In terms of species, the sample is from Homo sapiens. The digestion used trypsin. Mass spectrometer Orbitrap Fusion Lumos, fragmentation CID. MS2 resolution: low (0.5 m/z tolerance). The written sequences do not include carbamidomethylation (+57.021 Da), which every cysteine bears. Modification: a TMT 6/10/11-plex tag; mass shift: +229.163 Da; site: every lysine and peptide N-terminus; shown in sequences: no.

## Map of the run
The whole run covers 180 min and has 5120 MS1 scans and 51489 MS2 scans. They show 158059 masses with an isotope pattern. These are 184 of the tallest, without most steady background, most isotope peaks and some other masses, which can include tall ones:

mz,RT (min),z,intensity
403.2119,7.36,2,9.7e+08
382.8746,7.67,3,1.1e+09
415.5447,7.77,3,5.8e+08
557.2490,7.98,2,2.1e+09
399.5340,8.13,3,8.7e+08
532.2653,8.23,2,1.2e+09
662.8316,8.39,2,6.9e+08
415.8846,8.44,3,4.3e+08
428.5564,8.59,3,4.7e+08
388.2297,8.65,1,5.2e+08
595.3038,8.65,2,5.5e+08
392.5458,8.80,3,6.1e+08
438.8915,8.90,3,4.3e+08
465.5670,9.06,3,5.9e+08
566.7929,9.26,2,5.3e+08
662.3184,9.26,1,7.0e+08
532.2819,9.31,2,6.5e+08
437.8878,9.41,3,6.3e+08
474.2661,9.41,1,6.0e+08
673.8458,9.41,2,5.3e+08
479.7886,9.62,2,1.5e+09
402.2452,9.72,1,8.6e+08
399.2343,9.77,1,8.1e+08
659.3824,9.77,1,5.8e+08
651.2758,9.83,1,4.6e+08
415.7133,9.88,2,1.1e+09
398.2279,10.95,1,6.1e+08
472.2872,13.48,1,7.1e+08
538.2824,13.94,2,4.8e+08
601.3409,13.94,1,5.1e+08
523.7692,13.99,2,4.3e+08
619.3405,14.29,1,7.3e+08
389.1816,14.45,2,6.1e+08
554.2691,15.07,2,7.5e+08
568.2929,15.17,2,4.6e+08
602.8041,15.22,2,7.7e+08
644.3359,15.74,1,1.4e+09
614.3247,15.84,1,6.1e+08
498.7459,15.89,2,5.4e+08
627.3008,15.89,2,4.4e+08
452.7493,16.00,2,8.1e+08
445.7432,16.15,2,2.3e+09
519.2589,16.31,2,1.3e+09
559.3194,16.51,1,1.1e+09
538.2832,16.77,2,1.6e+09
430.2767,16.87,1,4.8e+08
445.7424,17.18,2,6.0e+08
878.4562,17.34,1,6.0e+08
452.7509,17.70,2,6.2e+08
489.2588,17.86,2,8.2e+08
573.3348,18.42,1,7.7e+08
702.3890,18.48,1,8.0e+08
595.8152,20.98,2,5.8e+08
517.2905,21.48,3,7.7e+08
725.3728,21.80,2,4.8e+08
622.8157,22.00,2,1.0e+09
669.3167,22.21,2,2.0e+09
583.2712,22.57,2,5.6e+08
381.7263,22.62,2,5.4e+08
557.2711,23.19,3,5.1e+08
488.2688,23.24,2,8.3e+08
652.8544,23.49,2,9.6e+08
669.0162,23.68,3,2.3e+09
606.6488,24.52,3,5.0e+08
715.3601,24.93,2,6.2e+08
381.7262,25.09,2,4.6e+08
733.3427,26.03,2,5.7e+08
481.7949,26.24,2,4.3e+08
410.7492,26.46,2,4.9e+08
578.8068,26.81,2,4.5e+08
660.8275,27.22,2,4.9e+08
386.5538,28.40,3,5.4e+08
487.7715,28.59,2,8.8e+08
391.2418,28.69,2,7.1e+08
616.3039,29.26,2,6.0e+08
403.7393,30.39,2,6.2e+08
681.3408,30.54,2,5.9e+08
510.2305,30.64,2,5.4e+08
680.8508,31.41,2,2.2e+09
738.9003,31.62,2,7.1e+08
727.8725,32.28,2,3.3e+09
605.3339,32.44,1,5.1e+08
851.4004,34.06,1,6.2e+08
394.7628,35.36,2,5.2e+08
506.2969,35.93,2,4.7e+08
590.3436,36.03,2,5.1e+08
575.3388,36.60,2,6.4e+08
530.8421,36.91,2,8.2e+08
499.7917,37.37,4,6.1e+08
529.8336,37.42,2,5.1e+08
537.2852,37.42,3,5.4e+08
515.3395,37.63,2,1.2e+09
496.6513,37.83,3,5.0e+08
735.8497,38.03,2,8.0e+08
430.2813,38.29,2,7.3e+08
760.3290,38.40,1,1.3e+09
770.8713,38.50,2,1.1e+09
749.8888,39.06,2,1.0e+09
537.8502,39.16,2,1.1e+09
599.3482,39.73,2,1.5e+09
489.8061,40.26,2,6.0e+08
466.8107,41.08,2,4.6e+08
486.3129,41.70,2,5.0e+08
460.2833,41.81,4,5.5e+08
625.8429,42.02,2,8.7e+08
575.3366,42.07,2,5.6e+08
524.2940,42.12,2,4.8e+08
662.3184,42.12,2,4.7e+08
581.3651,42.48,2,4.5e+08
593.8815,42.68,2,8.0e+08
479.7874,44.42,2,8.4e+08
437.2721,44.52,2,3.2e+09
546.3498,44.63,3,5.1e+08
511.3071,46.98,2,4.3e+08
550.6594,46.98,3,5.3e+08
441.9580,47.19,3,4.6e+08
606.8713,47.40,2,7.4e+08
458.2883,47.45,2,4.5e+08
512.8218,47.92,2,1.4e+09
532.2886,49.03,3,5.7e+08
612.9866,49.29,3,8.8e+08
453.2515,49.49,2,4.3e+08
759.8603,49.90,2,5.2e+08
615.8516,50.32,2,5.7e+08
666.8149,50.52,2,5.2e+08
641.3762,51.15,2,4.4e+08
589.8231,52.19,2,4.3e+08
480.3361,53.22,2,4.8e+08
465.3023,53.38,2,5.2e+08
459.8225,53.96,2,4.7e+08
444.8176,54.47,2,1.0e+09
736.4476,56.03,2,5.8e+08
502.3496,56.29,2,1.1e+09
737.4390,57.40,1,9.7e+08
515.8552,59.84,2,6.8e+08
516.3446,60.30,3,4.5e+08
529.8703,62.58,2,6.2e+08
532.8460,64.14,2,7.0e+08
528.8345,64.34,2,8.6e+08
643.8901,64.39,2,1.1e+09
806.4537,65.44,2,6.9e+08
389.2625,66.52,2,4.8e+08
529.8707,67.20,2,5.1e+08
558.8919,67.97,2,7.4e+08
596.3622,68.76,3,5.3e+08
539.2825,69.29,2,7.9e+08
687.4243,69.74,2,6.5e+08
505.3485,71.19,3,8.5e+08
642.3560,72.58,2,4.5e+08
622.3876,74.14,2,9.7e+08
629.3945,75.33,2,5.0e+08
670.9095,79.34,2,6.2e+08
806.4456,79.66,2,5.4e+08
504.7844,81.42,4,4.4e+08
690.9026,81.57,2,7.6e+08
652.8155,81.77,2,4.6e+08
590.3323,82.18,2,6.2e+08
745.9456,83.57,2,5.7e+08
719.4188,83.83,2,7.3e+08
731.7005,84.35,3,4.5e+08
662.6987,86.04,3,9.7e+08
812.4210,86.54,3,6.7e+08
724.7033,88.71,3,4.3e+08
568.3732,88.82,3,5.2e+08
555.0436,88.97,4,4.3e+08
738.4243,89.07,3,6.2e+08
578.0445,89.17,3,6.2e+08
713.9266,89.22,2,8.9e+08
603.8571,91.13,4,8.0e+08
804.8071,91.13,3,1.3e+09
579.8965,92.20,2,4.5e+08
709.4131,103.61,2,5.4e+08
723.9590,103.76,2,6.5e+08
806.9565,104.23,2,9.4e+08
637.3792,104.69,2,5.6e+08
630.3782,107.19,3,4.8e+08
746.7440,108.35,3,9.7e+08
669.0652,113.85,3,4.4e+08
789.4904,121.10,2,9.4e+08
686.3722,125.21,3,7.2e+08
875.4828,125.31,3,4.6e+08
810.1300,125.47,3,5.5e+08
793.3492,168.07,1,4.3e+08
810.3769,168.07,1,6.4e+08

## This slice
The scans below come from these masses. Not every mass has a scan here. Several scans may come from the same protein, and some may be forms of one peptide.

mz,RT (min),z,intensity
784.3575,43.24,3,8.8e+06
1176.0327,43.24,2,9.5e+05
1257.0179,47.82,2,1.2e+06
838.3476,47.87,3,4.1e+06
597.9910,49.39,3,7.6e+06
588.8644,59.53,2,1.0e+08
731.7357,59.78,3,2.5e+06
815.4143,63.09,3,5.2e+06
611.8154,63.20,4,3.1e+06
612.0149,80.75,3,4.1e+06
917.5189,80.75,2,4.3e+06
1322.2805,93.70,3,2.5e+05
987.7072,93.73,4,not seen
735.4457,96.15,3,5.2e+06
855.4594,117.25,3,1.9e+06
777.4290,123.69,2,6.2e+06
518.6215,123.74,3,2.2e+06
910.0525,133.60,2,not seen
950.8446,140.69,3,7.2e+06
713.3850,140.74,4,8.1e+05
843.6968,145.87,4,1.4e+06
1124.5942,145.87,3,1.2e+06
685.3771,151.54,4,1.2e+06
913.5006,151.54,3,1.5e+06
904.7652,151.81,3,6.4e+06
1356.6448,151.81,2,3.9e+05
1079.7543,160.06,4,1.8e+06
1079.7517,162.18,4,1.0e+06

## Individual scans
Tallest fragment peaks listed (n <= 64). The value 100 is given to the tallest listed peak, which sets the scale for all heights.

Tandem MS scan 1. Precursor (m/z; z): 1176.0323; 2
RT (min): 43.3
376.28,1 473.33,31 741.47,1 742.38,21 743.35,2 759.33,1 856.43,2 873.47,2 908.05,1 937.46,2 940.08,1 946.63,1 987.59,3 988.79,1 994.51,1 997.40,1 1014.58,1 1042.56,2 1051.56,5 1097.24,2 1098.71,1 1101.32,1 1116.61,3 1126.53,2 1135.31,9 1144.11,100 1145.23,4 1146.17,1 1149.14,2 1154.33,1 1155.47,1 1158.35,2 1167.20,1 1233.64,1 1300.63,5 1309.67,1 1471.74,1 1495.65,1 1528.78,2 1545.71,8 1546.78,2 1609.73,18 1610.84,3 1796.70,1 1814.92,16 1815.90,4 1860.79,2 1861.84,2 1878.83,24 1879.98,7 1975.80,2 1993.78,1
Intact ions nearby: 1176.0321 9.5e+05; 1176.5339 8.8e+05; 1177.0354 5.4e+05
Proposed peptide: QDPGDNWEEGGGGGGGM[+15.9949]EK (confidence 99%)
Source protein: Protein CDV3 homolog (CDV3, Q9UKY7)
Labelled peaks:
b2: 473.33
y17: 1878.83
b5: 742.38
y14: 1609.73
y17 13C: 1879.98
y10: 1051.56
b9: 1300.63
y14 13C: 1610.84
b7: 1042.56
y17-18: 1860.79
b5 13C: 743.35
b6: 856.43
y1: 376.28

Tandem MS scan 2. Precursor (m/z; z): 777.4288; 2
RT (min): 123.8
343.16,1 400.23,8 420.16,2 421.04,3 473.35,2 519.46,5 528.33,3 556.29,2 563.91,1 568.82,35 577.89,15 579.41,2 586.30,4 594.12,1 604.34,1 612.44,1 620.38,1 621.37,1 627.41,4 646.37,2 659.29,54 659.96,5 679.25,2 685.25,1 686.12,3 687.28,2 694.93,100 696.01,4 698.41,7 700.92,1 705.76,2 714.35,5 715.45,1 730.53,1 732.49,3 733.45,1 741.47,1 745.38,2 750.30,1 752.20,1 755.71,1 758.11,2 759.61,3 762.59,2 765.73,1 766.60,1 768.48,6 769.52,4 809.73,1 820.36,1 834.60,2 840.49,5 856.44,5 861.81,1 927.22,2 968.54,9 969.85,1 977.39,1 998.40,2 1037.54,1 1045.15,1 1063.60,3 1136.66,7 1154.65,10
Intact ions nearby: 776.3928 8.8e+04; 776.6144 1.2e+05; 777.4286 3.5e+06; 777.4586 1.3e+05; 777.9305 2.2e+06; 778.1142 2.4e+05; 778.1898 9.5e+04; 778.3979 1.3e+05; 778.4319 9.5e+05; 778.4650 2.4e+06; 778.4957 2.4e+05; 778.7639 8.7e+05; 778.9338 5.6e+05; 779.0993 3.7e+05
Proposed peptide: LAAAAAAAQSVYAF (confidence 99%)
Source protein: Glutathione peroxidase 1 (GPX1, P07203)
Labelled peaks:
b11: 1154.65
b9: 968.54
y3: 400.23
b11-18: 1136.66
b6: 698.41
y6: 714.35
b8: 840.49
y8: 856.44
y5: 586.30
b7: 769.52
b5: 627.41
a4: 528.33
b4: 556.29
y6 13C: 715.45

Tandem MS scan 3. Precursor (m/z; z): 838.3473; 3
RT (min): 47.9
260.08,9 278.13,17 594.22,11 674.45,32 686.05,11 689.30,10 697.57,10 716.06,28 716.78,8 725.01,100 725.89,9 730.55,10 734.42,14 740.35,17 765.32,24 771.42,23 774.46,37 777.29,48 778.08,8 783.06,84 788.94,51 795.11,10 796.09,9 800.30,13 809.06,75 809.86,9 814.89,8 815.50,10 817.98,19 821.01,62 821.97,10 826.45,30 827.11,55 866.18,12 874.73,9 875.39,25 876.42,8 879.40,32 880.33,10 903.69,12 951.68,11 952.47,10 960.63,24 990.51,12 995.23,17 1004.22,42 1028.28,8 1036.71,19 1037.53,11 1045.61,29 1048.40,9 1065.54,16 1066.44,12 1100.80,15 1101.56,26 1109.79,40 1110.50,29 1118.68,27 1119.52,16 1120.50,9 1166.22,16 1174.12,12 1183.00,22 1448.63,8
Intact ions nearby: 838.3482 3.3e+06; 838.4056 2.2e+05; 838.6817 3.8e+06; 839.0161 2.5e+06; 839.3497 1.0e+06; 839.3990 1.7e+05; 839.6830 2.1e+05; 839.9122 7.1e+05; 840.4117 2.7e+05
Proposed peptide: TQDDGEDENNTWNGNSTQQM (confidence 90%)
Source protein: UBX domain-containing protein 4 (UBXN4, Q92575)
Labelled peaks:
b11^2+: 725.01
b12-18^2+: 809.06
b16^2+: 1004.22
b18-18^2+: 1109.79
y8: 879.40
b10^2+: 674.45
b17-18^2+: 1045.61
b11-18^2+: 716.06
b18^2+: 1118.68
b6: 875.39
y7: 765.32
b15^2+: 960.63
b12^2+: 817.98
y2: 278.13
y9: 1065.54
b14^2+: 903.69
y9 13C: 1066.44
b7: 990.51
b15-18^2+: 951.68
y5: 594.22
y8 13C: 880.33
b4: 689.30
y2-18: 260.08
y9-17: 1048.40
b13^2+: 874.73
b11: 1448.63
b6 13C: 876.42
b11-17^2+: 716.78

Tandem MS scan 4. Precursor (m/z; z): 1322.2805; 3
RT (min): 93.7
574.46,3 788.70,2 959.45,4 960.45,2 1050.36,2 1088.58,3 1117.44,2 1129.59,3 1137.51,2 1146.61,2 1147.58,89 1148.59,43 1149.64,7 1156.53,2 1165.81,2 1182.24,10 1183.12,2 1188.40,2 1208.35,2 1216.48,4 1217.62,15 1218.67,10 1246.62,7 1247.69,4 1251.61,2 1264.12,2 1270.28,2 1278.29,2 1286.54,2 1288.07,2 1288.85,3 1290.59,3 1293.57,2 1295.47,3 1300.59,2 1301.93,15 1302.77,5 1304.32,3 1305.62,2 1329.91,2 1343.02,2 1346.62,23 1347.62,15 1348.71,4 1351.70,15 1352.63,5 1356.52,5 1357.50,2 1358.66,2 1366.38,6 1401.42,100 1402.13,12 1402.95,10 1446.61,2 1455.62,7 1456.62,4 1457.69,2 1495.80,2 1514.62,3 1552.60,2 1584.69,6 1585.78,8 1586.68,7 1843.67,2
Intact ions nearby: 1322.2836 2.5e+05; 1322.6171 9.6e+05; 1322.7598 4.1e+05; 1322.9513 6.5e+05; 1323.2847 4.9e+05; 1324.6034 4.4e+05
Proposed peptide: GMVAEEIEEEP[+15.9949]AAGDDEELEEEAVPQDESSQK via the M+1 peak (confidence 55%); or GM[+15.9949]VAEEIEEEPAAGDDEELEEEAVPQDESSQK via the M+1 peak (confidence 10%)
Source protein: Small subunit processome component 20 homolog (UTP20, O75691), if the peptide is right
Labelled peaks for the first candidate:
y8: 1147.58
y8 13C: 1148.59
b10: 1346.62
b9: 1217.62
b10 13C: 1347.62
y19^2+: 1182.24
b9 13C: 1218.67
y9: 1246.62
b7: 959.45
y9 13C: 1247.69
b8: 1088.58
y8-18: 1129.59
b7 13C: 960.45

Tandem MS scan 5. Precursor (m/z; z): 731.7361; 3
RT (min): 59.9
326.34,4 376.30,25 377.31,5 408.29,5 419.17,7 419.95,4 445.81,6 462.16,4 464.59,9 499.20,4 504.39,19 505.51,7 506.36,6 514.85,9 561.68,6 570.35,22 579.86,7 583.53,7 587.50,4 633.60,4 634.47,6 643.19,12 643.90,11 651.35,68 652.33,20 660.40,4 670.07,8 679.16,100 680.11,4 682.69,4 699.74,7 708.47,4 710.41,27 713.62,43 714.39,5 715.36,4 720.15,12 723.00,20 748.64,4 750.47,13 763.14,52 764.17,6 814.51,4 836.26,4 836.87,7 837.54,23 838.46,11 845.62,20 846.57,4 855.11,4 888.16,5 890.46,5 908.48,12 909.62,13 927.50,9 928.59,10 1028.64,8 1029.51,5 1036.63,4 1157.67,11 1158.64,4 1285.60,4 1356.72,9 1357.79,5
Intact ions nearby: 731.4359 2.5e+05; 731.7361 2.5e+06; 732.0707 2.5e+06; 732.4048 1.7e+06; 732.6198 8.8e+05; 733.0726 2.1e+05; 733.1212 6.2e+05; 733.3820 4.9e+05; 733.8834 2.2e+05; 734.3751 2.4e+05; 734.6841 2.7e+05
Proposed peptide: TIQQNITEQASVM[+15.9949]QK (confidence 99%)
Source protein: Deubiquitinating protein VCPIP1 (VCPIP1, Q96JH7)
Labelled peaks:
b10^2+: 679.16
y3: 651.35
b12-18^2+: 763.14
b11-18^2+: 713.62
y1: 376.30
y5: 837.54
b8-18^2+: 570.35
y3 13C: 652.33
b13^2+: 845.62
y2: 504.39
b14^2+ or b6-18: 909.62
y4: 750.47
y6: 908.48
b9^2+: 643.19
y5 13C: 838.46
b8: 1157.67
b6: 927.50
b6^2+: 464.59
b10: 1356.72
b7^2+: 514.85
b7: 1028.64
y8^2+: 583.53
y2 13C: 505.51
y1 13C: 377.31
y6-18: 890.46
b10 13C: 1357.79
b7 13C: 1029.51
b9: 1285.60
y3^2+: 326.34
b8 13C: 1158.64
y7: 1036.63
b5: 814.51

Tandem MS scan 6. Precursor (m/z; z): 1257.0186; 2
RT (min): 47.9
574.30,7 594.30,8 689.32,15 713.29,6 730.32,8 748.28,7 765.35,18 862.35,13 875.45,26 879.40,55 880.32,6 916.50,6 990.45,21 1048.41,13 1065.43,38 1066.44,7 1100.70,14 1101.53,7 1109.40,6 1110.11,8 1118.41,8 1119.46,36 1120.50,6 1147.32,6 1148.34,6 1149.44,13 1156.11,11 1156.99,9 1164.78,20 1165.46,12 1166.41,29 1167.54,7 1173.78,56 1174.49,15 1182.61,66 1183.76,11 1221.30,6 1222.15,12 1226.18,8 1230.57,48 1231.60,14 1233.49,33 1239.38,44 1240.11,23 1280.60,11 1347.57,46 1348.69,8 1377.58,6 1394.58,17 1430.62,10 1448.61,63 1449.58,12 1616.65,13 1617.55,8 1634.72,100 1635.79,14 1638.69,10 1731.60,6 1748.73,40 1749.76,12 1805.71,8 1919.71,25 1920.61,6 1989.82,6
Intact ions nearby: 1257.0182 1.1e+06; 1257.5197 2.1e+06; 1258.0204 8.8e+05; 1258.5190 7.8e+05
Same neutral mass as scan 3, in a different charge state and at about the same time. Recurring here: scan 3's b4, b6, b7, b11, y5, y7, y8 and y9.
Proposed peptide: TQDDGEDENNTWNGNSTQQM (confidence 99%)
Source protein: UBX domain-containing protein 4 (UBXN4, Q92575)
Labelled peaks:
b12: 1634.72
b11: 1448.61
y8: 879.40
b10: 1347.57
b13: 1748.73
y9: 1065.43
b8: 1119.46
b9: 1233.49
y10: 1166.41
b6: 875.45
b15: 1919.71
b7: 990.45
y7: 765.35
y12: 1394.58
b4: 689.32
b12 13C: 1635.79
y10-17: 1149.44
b12-18: 1616.65
y9-17: 1048.41
y8-17: 862.35
b13 13C: 1749.76
b11 13C: 1449.58
y11: 1280.60
b11-18: 1430.62
y14: 1638.69
b12-18 13C: 1617.55
b14: 1805.71
b10 13C: 1348.69
y5: 594.30
y7-17: 748.28
b3: 574.30
y10 13C: 1167.54
y9 13C: 1066.44
b13-17: 1731.60
y12-17: 1377.58
b15 13C: 1920.61
y8 13C: 880.32
b8 13C: 1120.50
b16-17: 1989.82

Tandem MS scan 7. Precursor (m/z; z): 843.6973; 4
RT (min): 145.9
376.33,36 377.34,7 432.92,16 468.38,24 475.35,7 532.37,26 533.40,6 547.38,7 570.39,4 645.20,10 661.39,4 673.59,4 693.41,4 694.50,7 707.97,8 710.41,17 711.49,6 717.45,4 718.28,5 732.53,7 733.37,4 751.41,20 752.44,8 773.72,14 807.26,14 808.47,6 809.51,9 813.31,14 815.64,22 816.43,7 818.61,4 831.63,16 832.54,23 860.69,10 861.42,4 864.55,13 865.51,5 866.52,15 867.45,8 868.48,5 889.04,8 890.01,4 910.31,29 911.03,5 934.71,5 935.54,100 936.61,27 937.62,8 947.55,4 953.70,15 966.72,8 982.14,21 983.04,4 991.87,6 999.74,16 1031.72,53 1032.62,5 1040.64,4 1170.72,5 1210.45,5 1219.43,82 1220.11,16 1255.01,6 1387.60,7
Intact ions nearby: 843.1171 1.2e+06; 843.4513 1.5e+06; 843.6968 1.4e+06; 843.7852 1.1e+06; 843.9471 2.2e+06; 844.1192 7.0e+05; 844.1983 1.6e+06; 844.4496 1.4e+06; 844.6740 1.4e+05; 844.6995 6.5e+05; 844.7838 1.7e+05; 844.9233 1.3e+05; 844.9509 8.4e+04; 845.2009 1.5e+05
Proposed peptide: GTVTYIAPPGNYDTSDVVLELEFEGVK (confidence 90%)
Source protein: V-type proton ATPase catalytic subunit A (ATP6V1A, P38606)
Labelled peaks:
b7: 935.54
y20^2+: 1219.43
b18-18^2+: 1031.72
y1: 376.33
b7 13C: 936.61
y3: 532.37
b7^2+: 468.38
b17-18^2+: 982.14
b5: 751.41
b14-18^2+: 831.63
b6^2+: 432.92
b6: 864.55
b5 13C: 752.44
y1 13C: 377.34
y2: 475.35
y3 13C: 533.40
b6 13C: 865.51
y19^2+: 1170.72
b18^2+: 1040.64
b4-18: 570.39
y4: 661.39

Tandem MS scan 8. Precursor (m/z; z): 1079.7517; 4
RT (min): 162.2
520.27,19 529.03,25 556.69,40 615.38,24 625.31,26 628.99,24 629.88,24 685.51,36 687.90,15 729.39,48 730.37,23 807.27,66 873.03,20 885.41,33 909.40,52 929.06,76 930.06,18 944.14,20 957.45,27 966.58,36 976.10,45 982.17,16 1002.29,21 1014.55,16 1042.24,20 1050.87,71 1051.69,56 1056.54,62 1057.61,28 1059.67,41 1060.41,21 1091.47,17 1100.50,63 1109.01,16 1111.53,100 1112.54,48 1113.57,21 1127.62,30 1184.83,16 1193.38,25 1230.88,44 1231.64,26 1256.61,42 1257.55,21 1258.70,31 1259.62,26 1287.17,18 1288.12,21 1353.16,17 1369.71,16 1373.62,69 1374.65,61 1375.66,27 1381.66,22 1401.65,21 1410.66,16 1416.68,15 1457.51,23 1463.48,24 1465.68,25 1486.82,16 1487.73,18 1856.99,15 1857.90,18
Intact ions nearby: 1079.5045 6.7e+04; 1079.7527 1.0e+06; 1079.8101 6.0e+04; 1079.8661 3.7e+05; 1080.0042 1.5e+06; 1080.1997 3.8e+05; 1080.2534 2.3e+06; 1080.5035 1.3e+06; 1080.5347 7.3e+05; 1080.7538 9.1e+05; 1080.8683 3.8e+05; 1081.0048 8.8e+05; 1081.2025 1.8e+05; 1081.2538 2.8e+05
Proposed peptide: SLGQNPTEAELQDMINEVDADGN[+0.9840]GTIDFPEFLTM[+15.9949]MAR (confidence 40%); or SLGQNPTEAELQDMINEVDADGN[+0.9840]GTIDFPEFLTMM[+15.9949]AR (confidence 40%)
Source protein: Calmodulin-1 (CALM1, P0DP23), if the peptide is right
Labelled peaks for the first candidate:
y9: 1111.53
b15^2+: 929.06
y11: 1373.62
b18^2+: 1100.50
b8: 1056.54
y11 13C: 1374.65
y16^2+ or b7-18: 909.40
y9 13C: 1112.54
b5: 729.39
y22^2+: 1230.88
b10: 1256.61
y19^2+: 1059.67
y17^2+: 966.58
b11^2+: 685.51
y7: 885.41
y10: 1258.70
b9: 1127.62
b8 13C: 1057.61
y10 13C: 1259.62
y5: 625.31
b20^2+: 1193.38
b4: 615.38
b10^2+: 628.99
b5 13C: 730.37
y18^2+: 1002.29
b10 13C: 1257.55
y23^2+: 1287.17
b15 13C: 1857.90
y12 13C: 1487.73
y12: 1486.82
y20^2+: 1109.01
y8: 1014.55
b11: 1369.71
b15: 1856.99

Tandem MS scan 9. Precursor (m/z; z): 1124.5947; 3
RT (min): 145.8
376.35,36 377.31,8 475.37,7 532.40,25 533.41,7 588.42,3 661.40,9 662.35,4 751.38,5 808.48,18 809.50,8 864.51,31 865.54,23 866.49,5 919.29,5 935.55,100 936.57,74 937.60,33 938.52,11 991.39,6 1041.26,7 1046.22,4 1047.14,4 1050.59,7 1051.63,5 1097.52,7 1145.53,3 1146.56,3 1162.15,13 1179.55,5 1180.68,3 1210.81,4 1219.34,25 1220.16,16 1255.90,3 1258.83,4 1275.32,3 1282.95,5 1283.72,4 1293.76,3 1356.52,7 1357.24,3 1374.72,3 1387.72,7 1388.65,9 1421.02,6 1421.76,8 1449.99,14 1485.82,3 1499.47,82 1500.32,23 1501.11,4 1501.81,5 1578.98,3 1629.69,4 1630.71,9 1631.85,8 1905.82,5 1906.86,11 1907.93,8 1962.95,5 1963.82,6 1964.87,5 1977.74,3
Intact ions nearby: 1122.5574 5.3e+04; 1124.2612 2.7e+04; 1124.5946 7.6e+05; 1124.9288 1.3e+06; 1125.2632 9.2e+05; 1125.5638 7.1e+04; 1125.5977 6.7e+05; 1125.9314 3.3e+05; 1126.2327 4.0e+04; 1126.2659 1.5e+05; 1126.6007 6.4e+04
Same neutral mass as scan 7, in a different charge state and at about the same time. The peaks in common include scan 7's b5, b6, b7, y1, y2, y3, y4 and y20^2+.
Proposed peptide: GTVTYIAPPGNYDTSDVVLELEFEGVK (confidence 99%)
Source protein: V-type proton ATPase catalytic subunit A (ATP6V1A, P38606)
Labelled peaks:
b7: 935.55
b7 13C: 936.57
y1: 376.35
b6: 864.51
y20^2+: 1219.34
y3: 532.40
y5: 808.48
y4: 661.40
y1 13C: 377.31
y5 13C: 809.50
y2: 475.37
y3 13C: 533.41
y7: 1050.59
b5: 751.38
y7 13C: 1051.63
y8: 1179.55
b17-18: 1962.95
y4 13C: 662.35
b4: 588.42
y10-17: 1374.72
y8 13C: 1180.68

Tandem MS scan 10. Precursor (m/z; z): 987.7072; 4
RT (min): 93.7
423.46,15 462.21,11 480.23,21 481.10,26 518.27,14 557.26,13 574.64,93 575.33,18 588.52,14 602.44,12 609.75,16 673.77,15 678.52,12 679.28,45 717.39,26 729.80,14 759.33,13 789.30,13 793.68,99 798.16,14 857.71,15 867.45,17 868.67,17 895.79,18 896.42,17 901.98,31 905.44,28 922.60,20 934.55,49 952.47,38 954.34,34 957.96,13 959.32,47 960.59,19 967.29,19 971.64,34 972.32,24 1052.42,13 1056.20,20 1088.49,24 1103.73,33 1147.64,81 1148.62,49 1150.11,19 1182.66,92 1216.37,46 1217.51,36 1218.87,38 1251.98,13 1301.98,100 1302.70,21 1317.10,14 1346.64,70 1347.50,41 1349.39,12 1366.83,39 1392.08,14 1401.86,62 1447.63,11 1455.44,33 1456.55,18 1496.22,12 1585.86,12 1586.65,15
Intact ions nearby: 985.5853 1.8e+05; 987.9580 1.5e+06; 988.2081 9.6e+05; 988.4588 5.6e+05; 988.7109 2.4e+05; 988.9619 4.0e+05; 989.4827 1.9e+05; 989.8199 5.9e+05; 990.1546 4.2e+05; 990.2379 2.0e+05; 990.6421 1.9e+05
Proposed peptide: GMVAEEIEEEPAAGDDEELEEEAVPQDESSQK (confidence 90%)
Source protein: Small subunit processome component 20 homolog (UTP20, O75691)
Labelled peaks:
y22^2+: 1301.98
y8^2+: 574.64
y8: 1147.64
b10: 1346.64
y8 13C: 1148.62
b7: 959.32
b10 13C: 1347.50
y6-17: 905.44
b5: 717.39
b8: 1088.49
y6: 922.60
b4: 588.52
b24-18^2+: 1392.08
b21^2+: 1251.98
b13: 1585.86
y4: 678.52

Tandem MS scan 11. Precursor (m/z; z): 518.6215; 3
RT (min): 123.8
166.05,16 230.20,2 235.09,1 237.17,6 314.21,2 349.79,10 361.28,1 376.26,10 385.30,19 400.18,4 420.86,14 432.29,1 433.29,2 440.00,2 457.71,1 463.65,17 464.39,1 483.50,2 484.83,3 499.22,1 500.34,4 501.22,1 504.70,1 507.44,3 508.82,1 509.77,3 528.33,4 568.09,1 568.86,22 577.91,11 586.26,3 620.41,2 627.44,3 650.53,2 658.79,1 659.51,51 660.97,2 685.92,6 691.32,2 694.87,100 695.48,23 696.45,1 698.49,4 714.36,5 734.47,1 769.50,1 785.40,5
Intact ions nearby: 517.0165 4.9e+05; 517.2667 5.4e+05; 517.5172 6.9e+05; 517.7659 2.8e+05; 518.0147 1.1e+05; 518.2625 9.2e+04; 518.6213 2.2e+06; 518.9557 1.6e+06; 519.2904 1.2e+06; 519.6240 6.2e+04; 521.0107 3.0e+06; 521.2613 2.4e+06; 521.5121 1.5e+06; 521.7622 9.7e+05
Same neutral mass as scan 2, at another charge and at about the same time. Shared peaks include that scan's b5, b6, b7, y3, y5 and y6.
Proposed peptide: LAAAAAAAQSVYAF (confidence 90%)
Source protein: Glutathione peroxidase 1 (GPX1, P07203)
Labelled peaks:
b13^2+: 694.87
b12^2+: 659.51
b11-18^2+: 568.86
b7^2+: 385.30
y1: 166.05
b8^2+: 420.86
b11^2+: 577.91
b7-18^2+: 376.26
b6^2+: 349.79
y2: 237.17
b13-18^2+: 685.92
y7: 785.40
y6: 714.36
b6: 698.49
y3: 400.18
b5: 627.44
b9^2+: 484.83
y5: 586.26
b7: 769.50

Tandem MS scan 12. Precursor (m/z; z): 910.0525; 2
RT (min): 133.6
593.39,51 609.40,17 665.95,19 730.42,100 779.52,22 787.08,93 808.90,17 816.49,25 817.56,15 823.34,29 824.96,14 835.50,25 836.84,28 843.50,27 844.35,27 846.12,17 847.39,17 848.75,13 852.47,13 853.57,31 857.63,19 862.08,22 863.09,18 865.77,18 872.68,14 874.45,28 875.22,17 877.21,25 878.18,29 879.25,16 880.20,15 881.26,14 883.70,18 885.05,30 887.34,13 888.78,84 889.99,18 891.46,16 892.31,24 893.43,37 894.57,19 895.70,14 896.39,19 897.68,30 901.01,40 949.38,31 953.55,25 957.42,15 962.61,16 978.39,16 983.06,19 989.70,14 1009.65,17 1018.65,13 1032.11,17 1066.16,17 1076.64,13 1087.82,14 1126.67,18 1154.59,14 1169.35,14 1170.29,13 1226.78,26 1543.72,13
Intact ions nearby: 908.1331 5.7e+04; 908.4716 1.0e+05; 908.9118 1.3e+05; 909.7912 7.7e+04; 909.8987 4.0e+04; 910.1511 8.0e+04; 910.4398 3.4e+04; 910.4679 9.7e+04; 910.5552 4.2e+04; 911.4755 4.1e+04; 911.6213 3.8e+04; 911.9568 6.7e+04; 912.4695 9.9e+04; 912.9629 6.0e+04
Proposed peptide: NLHHFPLELLK (confidence 55%)
Source protein: Leucine-rich repeat-containing protein 28 (LRRC28, Q86X40), if the peptide is right
Labelled peaks:
parent-18^2+: 901.01

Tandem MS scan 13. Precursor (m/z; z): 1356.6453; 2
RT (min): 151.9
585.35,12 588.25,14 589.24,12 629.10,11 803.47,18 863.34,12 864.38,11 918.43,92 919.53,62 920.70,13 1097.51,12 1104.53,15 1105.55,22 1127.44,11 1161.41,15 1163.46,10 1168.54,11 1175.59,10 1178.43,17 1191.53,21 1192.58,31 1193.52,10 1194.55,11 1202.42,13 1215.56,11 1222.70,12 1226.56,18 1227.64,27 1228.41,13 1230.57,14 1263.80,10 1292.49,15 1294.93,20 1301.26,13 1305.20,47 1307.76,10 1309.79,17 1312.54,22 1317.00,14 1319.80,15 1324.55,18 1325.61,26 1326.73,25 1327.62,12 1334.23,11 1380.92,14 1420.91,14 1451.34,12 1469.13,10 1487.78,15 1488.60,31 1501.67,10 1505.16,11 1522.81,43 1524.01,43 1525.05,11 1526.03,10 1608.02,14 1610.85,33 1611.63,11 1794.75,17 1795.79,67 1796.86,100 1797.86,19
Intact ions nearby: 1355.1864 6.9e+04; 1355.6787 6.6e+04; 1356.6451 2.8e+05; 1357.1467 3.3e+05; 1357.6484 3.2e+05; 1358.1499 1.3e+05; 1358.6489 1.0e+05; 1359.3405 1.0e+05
Proposed peptide: EPEAFDWSPVVTYVCDLEGNR (confidence 90%)
Source protein: Nicotinamide N-methyltransferase (NNMT, P40261)
Labelled peaks:
b6: 918.43
b6 13C: 919.53
y11: 1325.61
y11 13C: 1326.73
b8: 1191.53
b5: 803.47
y10: 1226.56
y15: 1794.75
b7: 1104.53
y5: 588.25
b3: 585.35
y7: 863.34
a8: 1163.46

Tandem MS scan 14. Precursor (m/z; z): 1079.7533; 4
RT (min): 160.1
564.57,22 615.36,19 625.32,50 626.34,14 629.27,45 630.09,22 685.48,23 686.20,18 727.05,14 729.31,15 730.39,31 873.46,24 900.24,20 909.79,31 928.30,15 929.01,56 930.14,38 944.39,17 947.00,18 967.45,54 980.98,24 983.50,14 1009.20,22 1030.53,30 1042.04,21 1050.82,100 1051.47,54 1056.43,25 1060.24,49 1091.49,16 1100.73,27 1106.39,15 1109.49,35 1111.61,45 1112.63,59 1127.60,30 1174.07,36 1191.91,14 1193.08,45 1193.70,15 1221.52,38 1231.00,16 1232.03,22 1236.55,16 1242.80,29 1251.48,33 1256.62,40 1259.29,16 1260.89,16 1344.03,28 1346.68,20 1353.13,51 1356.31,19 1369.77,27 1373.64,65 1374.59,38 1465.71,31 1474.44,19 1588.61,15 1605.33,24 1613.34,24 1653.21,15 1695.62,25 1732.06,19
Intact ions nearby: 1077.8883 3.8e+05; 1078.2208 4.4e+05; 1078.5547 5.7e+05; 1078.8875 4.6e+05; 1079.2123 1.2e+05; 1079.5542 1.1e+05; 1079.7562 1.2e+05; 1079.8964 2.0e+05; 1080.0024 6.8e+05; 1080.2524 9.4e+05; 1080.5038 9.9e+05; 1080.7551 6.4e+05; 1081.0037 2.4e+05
Proposed peptide: SLGQNPTEAELQDMINEVDADGN[+0.9840]GTIDFPEFLTM[+15.9949]MAR (confidence 50%); or SLGQNPTEAELQDMIN[+0.9840]EVDADGNGTIDFPEFLTMM[+15.9949]AR (confidence 10%); or SLGQNPTEAELQDMIN[+0.9840]EVDADGNGTIDFPEFLTM[+15.9949]MAR (confidence 10%); or SLGQNPTEAELQDMINEVDADGNGTIDFPEFLTM[+15.9949]MAR via the M+1 peak (confidence 5%)
Source protein: Calmodulin-1 (CALM1, P0DP23), if the peptide is right
Labelled peaks for the first candidate:
y11: 1373.64
y5: 625.32
b20^2+: 1193.08
y9: 1111.61
b10: 1256.62
y11 13C: 1374.59
y20^2+: 1109.49
b9: 1127.60
b11: 1369.77
y30^2+: 1695.62
b8: 1056.43
b4: 615.36
y26^2+: 1474.44
b24-18^2+: 1356.31
y22^2+: 1231.00
b5: 729.31
y5 13C: 626.34

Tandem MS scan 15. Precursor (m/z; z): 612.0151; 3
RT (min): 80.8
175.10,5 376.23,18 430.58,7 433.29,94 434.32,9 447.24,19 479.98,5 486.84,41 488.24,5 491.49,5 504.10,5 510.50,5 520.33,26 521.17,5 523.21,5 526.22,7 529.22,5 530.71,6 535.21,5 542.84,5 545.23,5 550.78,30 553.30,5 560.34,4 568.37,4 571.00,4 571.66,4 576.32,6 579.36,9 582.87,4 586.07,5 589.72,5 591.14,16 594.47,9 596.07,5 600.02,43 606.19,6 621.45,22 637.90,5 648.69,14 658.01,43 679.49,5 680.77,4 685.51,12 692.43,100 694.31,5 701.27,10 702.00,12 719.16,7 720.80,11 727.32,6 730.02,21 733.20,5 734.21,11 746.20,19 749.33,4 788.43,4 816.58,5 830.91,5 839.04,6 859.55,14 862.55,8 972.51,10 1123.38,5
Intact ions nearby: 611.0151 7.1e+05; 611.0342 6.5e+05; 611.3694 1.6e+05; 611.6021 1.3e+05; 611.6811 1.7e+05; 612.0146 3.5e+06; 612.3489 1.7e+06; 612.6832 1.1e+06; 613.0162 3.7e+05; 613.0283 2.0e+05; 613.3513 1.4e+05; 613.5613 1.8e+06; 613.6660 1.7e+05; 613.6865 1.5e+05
Proposed peptide: DTVENAIQITSGK (confidence 99%)
Source protein: Prolyl endopeptidase FAP (FAP, Q12884)
Labelled peaks:
b11-18^2+: 692.43
y2: 433.29
b10^2+: 658.01
b7^2+: 486.84
b8^2+: 550.78
y3: 520.33
y4: 621.45
b12^2+: 730.02
y1: 376.23
b6: 859.55
b12-18^2+: 720.80
b7: 972.51
b11^2+: 701.27
y2 13C: 434.32
y6: 862.55
b3: 545.23
y7^2+: 488.24
y3 13C: 521.17
b5: 788.43

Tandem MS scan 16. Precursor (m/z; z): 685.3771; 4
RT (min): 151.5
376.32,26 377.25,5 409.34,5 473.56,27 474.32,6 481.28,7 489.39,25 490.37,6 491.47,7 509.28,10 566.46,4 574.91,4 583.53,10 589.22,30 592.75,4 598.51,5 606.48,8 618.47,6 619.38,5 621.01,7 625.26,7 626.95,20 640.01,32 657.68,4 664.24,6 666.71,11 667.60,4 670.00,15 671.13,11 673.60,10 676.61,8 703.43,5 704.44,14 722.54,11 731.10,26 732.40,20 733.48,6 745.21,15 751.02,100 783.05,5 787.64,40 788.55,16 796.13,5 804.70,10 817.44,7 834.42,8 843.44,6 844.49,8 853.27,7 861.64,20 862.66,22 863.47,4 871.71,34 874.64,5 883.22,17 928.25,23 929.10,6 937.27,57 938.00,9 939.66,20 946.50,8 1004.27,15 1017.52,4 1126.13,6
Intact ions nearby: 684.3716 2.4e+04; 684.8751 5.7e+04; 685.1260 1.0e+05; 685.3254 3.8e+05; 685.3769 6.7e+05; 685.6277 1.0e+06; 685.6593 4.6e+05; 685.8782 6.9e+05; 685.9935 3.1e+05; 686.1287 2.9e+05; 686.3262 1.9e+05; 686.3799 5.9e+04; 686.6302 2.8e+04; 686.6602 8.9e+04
Proposed peptide: DMIDLEANFEKIENELK (confidence 99%)
Source protein: V-type proton ATPase 116 kDa subunit a 1 (ATP6V0A1, Q93050)
Labelled peaks:
b9^2+: 640.01
b3: 589.22
y8^2+: 731.10
y1: 376.32
y2: 489.39
y5 or y10^2+: 861.64
y4: 732.40
b12^2+: 939.66
b11^2+: 883.22
b13^2+: 1004.27
b4 or b10^2+: 704.44
y7^2+: 666.71
y9^2+: 804.70
b6: 946.50
y5-17: 844.49
b5: 817.44
y5-18: 843.44
y2 13C: 490.37
y4 13C: 733.48
y3: 618.47
y1 13C: 377.25
b7: 1017.52
b8^2+: 566.46

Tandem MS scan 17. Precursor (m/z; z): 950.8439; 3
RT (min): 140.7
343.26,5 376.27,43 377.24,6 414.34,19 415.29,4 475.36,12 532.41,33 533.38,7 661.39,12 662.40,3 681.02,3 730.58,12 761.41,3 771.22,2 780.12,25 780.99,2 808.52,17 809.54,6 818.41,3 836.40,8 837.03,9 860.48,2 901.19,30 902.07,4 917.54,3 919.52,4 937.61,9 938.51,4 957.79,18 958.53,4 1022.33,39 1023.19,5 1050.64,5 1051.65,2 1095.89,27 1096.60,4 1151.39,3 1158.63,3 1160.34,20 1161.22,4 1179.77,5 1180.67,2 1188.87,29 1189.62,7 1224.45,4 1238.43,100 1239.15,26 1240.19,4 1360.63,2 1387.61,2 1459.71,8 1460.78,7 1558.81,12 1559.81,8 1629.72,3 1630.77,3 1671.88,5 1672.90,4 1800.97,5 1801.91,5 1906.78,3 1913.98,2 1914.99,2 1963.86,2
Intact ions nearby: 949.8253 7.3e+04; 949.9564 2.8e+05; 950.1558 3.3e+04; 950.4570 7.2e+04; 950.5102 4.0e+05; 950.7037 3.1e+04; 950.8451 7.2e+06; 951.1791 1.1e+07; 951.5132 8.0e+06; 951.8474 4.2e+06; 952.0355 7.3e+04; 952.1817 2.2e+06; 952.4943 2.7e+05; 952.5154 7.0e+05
Against scan 7, the neutral mass is about 521.25 Da lighter. Recurring here: that scan's y1, y2, y3 and y4. Shifted by that mass, divided by the ion's charge: that scan's b6 to 343.26 (b1 here), b7 to 414.34 (b2 here), b18^2+ to 780.12 (b13^2+ here).
Proposed peptide: IAPPGNYDTSDVVLELEFEGVK (confidence 99%)
Source protein: V-type proton ATPase catalytic subunit A (ATP6V1A, P38606)
Labelled peaks:
b21^2+: 1238.43
y1: 376.27
b17^2+: 1022.33
y3: 532.41
b15^2+: 901.19
b20^2+: 1188.87
b18^2+: 1095.89
b13^2+: 780.12
b19^2+: 1160.34
b2: 414.34
b16^2+: 957.79
y5: 808.52
y2: 475.36
y4: 661.39
b12^2+: 730.58
b13: 1558.81
y6: 937.61
b14^2+: 836.40
b12: 1459.71
b13 13C: 1559.81
y3 13C: 533.38
b12 13C: 1460.78
y1 13C: 377.24
y5 13C: 809.54
b15 13C: 1801.91
b1: 343.26
b15: 1800.97
y7: 1050.64
b14: 1671.88
b14 13C: 1672.90
b2 13C: 415.29
y6-18: 919.52
y6 13C: 938.51
y4 13C: 662.40
b6-18: 761.41
b11^2+: 681.02
b9: 1158.63
b11: 1360.63
y7 13C: 1051.65
b16 13C: 1914.99
b16: 1913.98

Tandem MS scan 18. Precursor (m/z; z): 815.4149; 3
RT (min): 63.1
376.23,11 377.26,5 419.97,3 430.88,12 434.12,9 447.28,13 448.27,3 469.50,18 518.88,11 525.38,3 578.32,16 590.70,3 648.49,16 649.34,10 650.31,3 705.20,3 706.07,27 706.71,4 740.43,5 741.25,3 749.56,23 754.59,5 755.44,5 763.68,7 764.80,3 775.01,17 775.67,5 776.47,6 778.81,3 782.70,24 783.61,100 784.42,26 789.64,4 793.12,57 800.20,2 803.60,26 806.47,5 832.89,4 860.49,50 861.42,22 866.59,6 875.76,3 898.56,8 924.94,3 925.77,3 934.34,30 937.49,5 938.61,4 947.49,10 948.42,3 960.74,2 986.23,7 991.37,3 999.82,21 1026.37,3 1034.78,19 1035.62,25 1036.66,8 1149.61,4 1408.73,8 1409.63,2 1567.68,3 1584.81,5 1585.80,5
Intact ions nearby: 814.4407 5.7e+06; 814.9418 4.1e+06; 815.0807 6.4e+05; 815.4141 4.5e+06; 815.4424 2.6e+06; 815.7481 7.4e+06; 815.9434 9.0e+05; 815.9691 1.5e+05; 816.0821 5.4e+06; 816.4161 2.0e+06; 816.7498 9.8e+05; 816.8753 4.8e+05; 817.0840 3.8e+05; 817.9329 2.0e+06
Proposed peptide: AHSPMIAVGSDDSSPNAMAK (confidence 99%)
Source protein: Nucleoporin SEH1 (SEH1L, Q96EE3)
Labelled peaks:
b14-18^2+: 783.61
b14^2+: 793.12
y6: 860.49
b17^2+: 934.34
b12^2+: 706.07
b13^2+: 749.56
y6 13C: 861.42
b18^2+: 999.82
b19^2+: 1034.78
b7^2+: 469.50
b11^2+: 648.49
y3: 578.32
y2: 447.28
y6^2+: 430.88
b8^2+: 518.88
y1: 376.23
y7: 947.49
y4: 649.34
b6^2+: 434.12
y12: 1408.73
b16^2+: 898.56
b6: 866.59
b13-18^2+: 740.43
b7: 937.49
y13^2+: 754.59
b14 13C: 1585.80
b14: 1584.81
y9: 1149.61
b7 13C: 938.61
b10^2+: 590.70
y7 13C: 948.42
y2 13C: 448.27
b3: 525.38
b17-18^2+: 924.94
y4 13C: 650.31
y12 13C: 1409.63
y17^2+: 960.74

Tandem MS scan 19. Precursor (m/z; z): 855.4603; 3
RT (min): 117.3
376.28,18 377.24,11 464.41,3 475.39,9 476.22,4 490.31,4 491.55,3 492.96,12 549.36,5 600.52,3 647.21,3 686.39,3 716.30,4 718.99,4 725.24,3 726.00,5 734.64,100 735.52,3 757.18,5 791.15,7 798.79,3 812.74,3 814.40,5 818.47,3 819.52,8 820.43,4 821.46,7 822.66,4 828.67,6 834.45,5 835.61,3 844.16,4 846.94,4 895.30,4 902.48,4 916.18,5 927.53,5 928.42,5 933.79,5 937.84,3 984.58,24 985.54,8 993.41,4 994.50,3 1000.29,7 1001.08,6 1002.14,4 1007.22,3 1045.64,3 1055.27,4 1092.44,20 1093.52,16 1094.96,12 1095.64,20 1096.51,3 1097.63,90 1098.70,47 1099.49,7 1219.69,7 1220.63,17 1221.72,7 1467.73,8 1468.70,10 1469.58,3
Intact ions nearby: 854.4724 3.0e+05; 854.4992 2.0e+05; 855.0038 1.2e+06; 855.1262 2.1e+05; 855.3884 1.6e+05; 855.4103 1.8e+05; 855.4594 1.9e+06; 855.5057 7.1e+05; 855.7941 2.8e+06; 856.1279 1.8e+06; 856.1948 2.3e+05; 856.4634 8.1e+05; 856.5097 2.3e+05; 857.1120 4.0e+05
Proposed peptide: LDVEQLGIPEQEYSCVVK (confidence 99%)
Source protein: Proliferating cell nuclear antigen (PCNA, P12004)
Labelled peaks:
y10^2+ or y4: 734.64
b8: 1097.63
b8 13C: 1098.70
y6 or b7: 984.58
y1: 376.28
b17^2+: 1094.96
y6^2+ or b7^2+: 492.96
y2: 475.39
y10: 1467.73
y12^2+: 819.52
y5: 821.46
b6: 927.53
b5: 814.40
b14^2+: 916.18
y5 13C: 822.66
b4: 686.39

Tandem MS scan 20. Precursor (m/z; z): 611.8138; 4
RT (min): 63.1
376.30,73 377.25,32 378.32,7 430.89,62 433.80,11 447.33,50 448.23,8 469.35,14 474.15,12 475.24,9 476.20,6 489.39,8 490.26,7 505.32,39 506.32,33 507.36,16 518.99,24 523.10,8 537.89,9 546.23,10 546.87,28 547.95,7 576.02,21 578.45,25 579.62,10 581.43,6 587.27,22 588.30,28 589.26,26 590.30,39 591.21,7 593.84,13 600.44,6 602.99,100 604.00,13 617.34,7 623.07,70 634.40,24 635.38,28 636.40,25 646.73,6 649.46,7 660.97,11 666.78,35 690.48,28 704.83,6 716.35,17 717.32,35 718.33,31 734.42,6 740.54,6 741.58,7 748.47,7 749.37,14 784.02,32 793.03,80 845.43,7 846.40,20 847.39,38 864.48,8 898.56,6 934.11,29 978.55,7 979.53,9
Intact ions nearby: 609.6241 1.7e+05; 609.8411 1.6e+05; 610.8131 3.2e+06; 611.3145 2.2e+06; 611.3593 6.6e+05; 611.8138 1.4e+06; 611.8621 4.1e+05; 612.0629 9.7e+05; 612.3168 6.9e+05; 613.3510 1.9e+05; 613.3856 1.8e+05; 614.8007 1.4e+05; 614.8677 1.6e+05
Same neutral mass as scan 18, in a different charge state and at about the same time. Shared peaks include that scan's b14^2+, b16^2+, b17^2+, y1, y2, y3, y4 and y6^2+.
Proposed peptide: AHSPMIAVGSDDSSPNAMAK (confidence 99%)
Source protein: Nucleoporin SEH1 (SEH1L, Q96EE3)
Labelled peaks:
b14^2+: 793.03
y1: 376.30
y6^2+: 430.89
y2: 447.33
b14-18^2+: 784.02
b17^2+: 934.11
y3: 578.45
b8^2+: 518.99
y15^2+: 846.40
b7^2+: 469.35
b13^2+: 749.37
b6^2+: 433.80
y3 13C: 579.62
y2 13C: 448.23
y4: 649.46
b13-18^2+: 740.54
y12^2+: 704.83
b16^2+: 898.56

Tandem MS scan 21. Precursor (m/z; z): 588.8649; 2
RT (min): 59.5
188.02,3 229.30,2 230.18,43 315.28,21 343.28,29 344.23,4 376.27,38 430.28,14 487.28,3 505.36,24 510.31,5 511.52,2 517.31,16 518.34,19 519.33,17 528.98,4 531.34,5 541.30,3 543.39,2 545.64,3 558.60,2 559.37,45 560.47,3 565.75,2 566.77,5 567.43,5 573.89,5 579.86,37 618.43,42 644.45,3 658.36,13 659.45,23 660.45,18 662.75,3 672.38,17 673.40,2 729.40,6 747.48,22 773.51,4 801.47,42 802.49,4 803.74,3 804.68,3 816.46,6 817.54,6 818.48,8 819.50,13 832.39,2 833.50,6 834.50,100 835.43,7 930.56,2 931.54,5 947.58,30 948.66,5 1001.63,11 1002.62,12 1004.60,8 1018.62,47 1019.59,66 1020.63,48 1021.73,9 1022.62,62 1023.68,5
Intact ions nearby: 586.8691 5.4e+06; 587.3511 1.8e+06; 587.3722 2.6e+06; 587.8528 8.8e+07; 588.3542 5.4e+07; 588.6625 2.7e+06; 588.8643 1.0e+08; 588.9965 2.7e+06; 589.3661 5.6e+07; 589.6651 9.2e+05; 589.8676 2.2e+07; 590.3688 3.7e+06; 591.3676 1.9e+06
Proposed peptide: no peptide assigned

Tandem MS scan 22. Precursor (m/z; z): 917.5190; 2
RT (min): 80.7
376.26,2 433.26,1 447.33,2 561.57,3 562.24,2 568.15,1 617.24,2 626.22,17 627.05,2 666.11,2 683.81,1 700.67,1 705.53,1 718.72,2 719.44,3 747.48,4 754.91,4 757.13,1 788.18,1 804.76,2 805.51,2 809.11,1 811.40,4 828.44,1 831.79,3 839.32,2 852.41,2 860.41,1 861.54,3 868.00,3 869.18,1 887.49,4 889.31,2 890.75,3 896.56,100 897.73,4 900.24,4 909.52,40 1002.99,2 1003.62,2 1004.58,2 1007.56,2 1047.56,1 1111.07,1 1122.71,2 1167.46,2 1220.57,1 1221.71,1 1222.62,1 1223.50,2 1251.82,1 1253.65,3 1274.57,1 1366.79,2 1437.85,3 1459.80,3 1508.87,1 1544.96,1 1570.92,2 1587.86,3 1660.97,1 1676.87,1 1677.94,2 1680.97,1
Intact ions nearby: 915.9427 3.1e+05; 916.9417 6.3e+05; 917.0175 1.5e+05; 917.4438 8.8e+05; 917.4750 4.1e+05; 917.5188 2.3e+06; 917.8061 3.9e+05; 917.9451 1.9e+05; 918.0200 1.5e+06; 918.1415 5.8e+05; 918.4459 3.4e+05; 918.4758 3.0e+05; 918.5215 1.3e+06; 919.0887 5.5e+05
Proposed peptide: DTVENAIQITSGK (confidence 60%); or AFNRSSNLTTHK (confidence 5%)
Source protein: Prolyl endopeptidase FAP (FAP, Q12884), if the peptide is right
Labelled peaks for the first candidate: nothing assigned

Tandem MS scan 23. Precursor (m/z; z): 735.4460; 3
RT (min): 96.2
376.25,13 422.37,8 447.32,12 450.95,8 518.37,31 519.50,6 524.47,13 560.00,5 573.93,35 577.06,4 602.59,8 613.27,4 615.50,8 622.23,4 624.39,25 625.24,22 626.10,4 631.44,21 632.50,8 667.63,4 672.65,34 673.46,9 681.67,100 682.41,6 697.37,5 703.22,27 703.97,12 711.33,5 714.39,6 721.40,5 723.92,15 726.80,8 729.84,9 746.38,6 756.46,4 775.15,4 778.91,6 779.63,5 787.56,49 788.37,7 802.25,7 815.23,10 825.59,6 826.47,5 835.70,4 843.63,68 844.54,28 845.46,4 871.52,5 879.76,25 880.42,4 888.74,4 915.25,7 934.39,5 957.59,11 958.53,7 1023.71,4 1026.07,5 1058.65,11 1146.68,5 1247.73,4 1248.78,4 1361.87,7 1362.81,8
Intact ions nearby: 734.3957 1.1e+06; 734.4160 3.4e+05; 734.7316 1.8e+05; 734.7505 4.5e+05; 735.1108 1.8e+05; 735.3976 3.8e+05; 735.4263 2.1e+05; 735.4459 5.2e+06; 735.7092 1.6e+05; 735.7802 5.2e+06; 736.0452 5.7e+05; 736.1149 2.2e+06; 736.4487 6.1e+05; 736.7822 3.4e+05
Proposed peptide: KALEFVTNPDIAAK (confidence 99%)
Source protein: Small subunit processome component 20 homolog (UTP20, O75691)
Labelled peaks:
b8^2+: 681.67
y6: 843.63
b10^2+: 787.56
b6^2+: 573.93
b8-18^2+: 672.65
y3: 518.37
y6 13C: 844.54
b12^2+: 879.76
b7^2+: 624.39
y4: 631.44
b5^2+: 524.47
y1: 376.25
y2: 447.32
y7: 957.59
y8: 1058.65
b7-18^2+: 615.50
y6^2+: 422.37
b4^2+: 450.95
y4 13C: 632.50
b8: 1361.87
y7 13C: 958.53
b13^2+: 915.25
y6-18: 825.59
y5: 746.38
y3 13C: 519.50
b6: 1146.68
b7: 1247.73

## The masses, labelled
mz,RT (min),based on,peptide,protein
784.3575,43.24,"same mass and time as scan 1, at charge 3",QDPGDNWEEGGGGGGGM[+15.9949]EK,CDV3
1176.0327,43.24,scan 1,QDPGDNWEEGGGGGGGM[+15.9949]EK,CDV3
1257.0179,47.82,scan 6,TQDDGEDENNTWNGNSTQQM,UBXN4
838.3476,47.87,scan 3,TQDDGEDENNTWNGNSTQQM,UBXN4
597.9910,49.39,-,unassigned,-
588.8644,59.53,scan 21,unassigned,-
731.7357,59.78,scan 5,TIQQNITEQASVM[+15.9949]QK,VCPIP1
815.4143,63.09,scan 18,AHSPMIAVGSDDSSPNAMAK,SEH1L
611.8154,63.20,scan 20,AHSPMIAVGSDDSSPNAMAK,SEH1L
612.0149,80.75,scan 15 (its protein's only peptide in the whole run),DTVENAIQITSGK,FAP (rests on one peptide)
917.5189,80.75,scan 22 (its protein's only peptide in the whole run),DTVENAIQITSGK (uncertain),"FAP, if the peptide is right (rests on one peptide)"
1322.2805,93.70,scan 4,GMVAEEIEEEP[+15.9949]AAGDDEELEEEAVPQDESSQK via the M+1 peak (uncertain),"UTP20, if the peptide is right"
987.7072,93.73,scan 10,GMVAEEIEEEPAAGDDEELEEEAVPQDESSQK,UTP20
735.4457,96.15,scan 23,KALEFVTNPDIAAK,UTP20
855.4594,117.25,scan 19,LDVEQLGIPEQEYSCVVK,PCNA
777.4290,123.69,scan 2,LAAAAAAAQSVYAF,GPX1
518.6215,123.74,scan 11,LAAAAAAAQSVYAF,GPX1
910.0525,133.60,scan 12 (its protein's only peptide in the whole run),NLHHFPLELLK (uncertain),"LRRC28, if the peptide is right (rests on one peptide)"
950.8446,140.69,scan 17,IAPPGNYDTSDVVLELEFEGVK,ATP6V1A
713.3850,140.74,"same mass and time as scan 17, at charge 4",IAPPGNYDTSDVVLELEFEGVK,ATP6V1A
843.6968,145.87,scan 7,GTVTYIAPPGNYDTSDVVLELEFEGVK,ATP6V1A
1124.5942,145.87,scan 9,GTVTYIAPPGNYDTSDVVLELEFEGVK,ATP6V1A
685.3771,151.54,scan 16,DMIDLEANFEKIENELK,ATP6V0A1
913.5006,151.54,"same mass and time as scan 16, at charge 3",DMIDLEANFEKIENELK,ATP6V0A1
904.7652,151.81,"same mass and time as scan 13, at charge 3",EPEAFDWSPVVTYVCDLEGNR,NNMT
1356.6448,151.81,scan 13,EPEAFDWSPVVTYVCDLEGNR,NNMT
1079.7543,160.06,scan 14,SLGQNPTEAELQDMINEVDADGN[+0.9840]GTIDFPEFLTM[+15.9949]MAR (uncertain),"CALM1, if the peptide is right"
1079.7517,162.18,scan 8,SLGQNPTEAELQDMINEVDADGN[+0.9840]GTIDFPEFLTM[+15.9949]MAR (only a guess),"CALM1, if the peptide is right"

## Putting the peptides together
- Scans 7, 9 and 17: 2 peptides of V-type proton ATPase catalytic subunit A (ATP6V1A, P38606). These scans cover residues 174-200 of its 617 residues.
- Scans 10 and 23: 2 peptides of Small subunit processome component 20 homolog (UTP20, O75691). These scans cover residues 873-904 and 2731-2744 of its 2785 residues. Scan 4 may belong here too.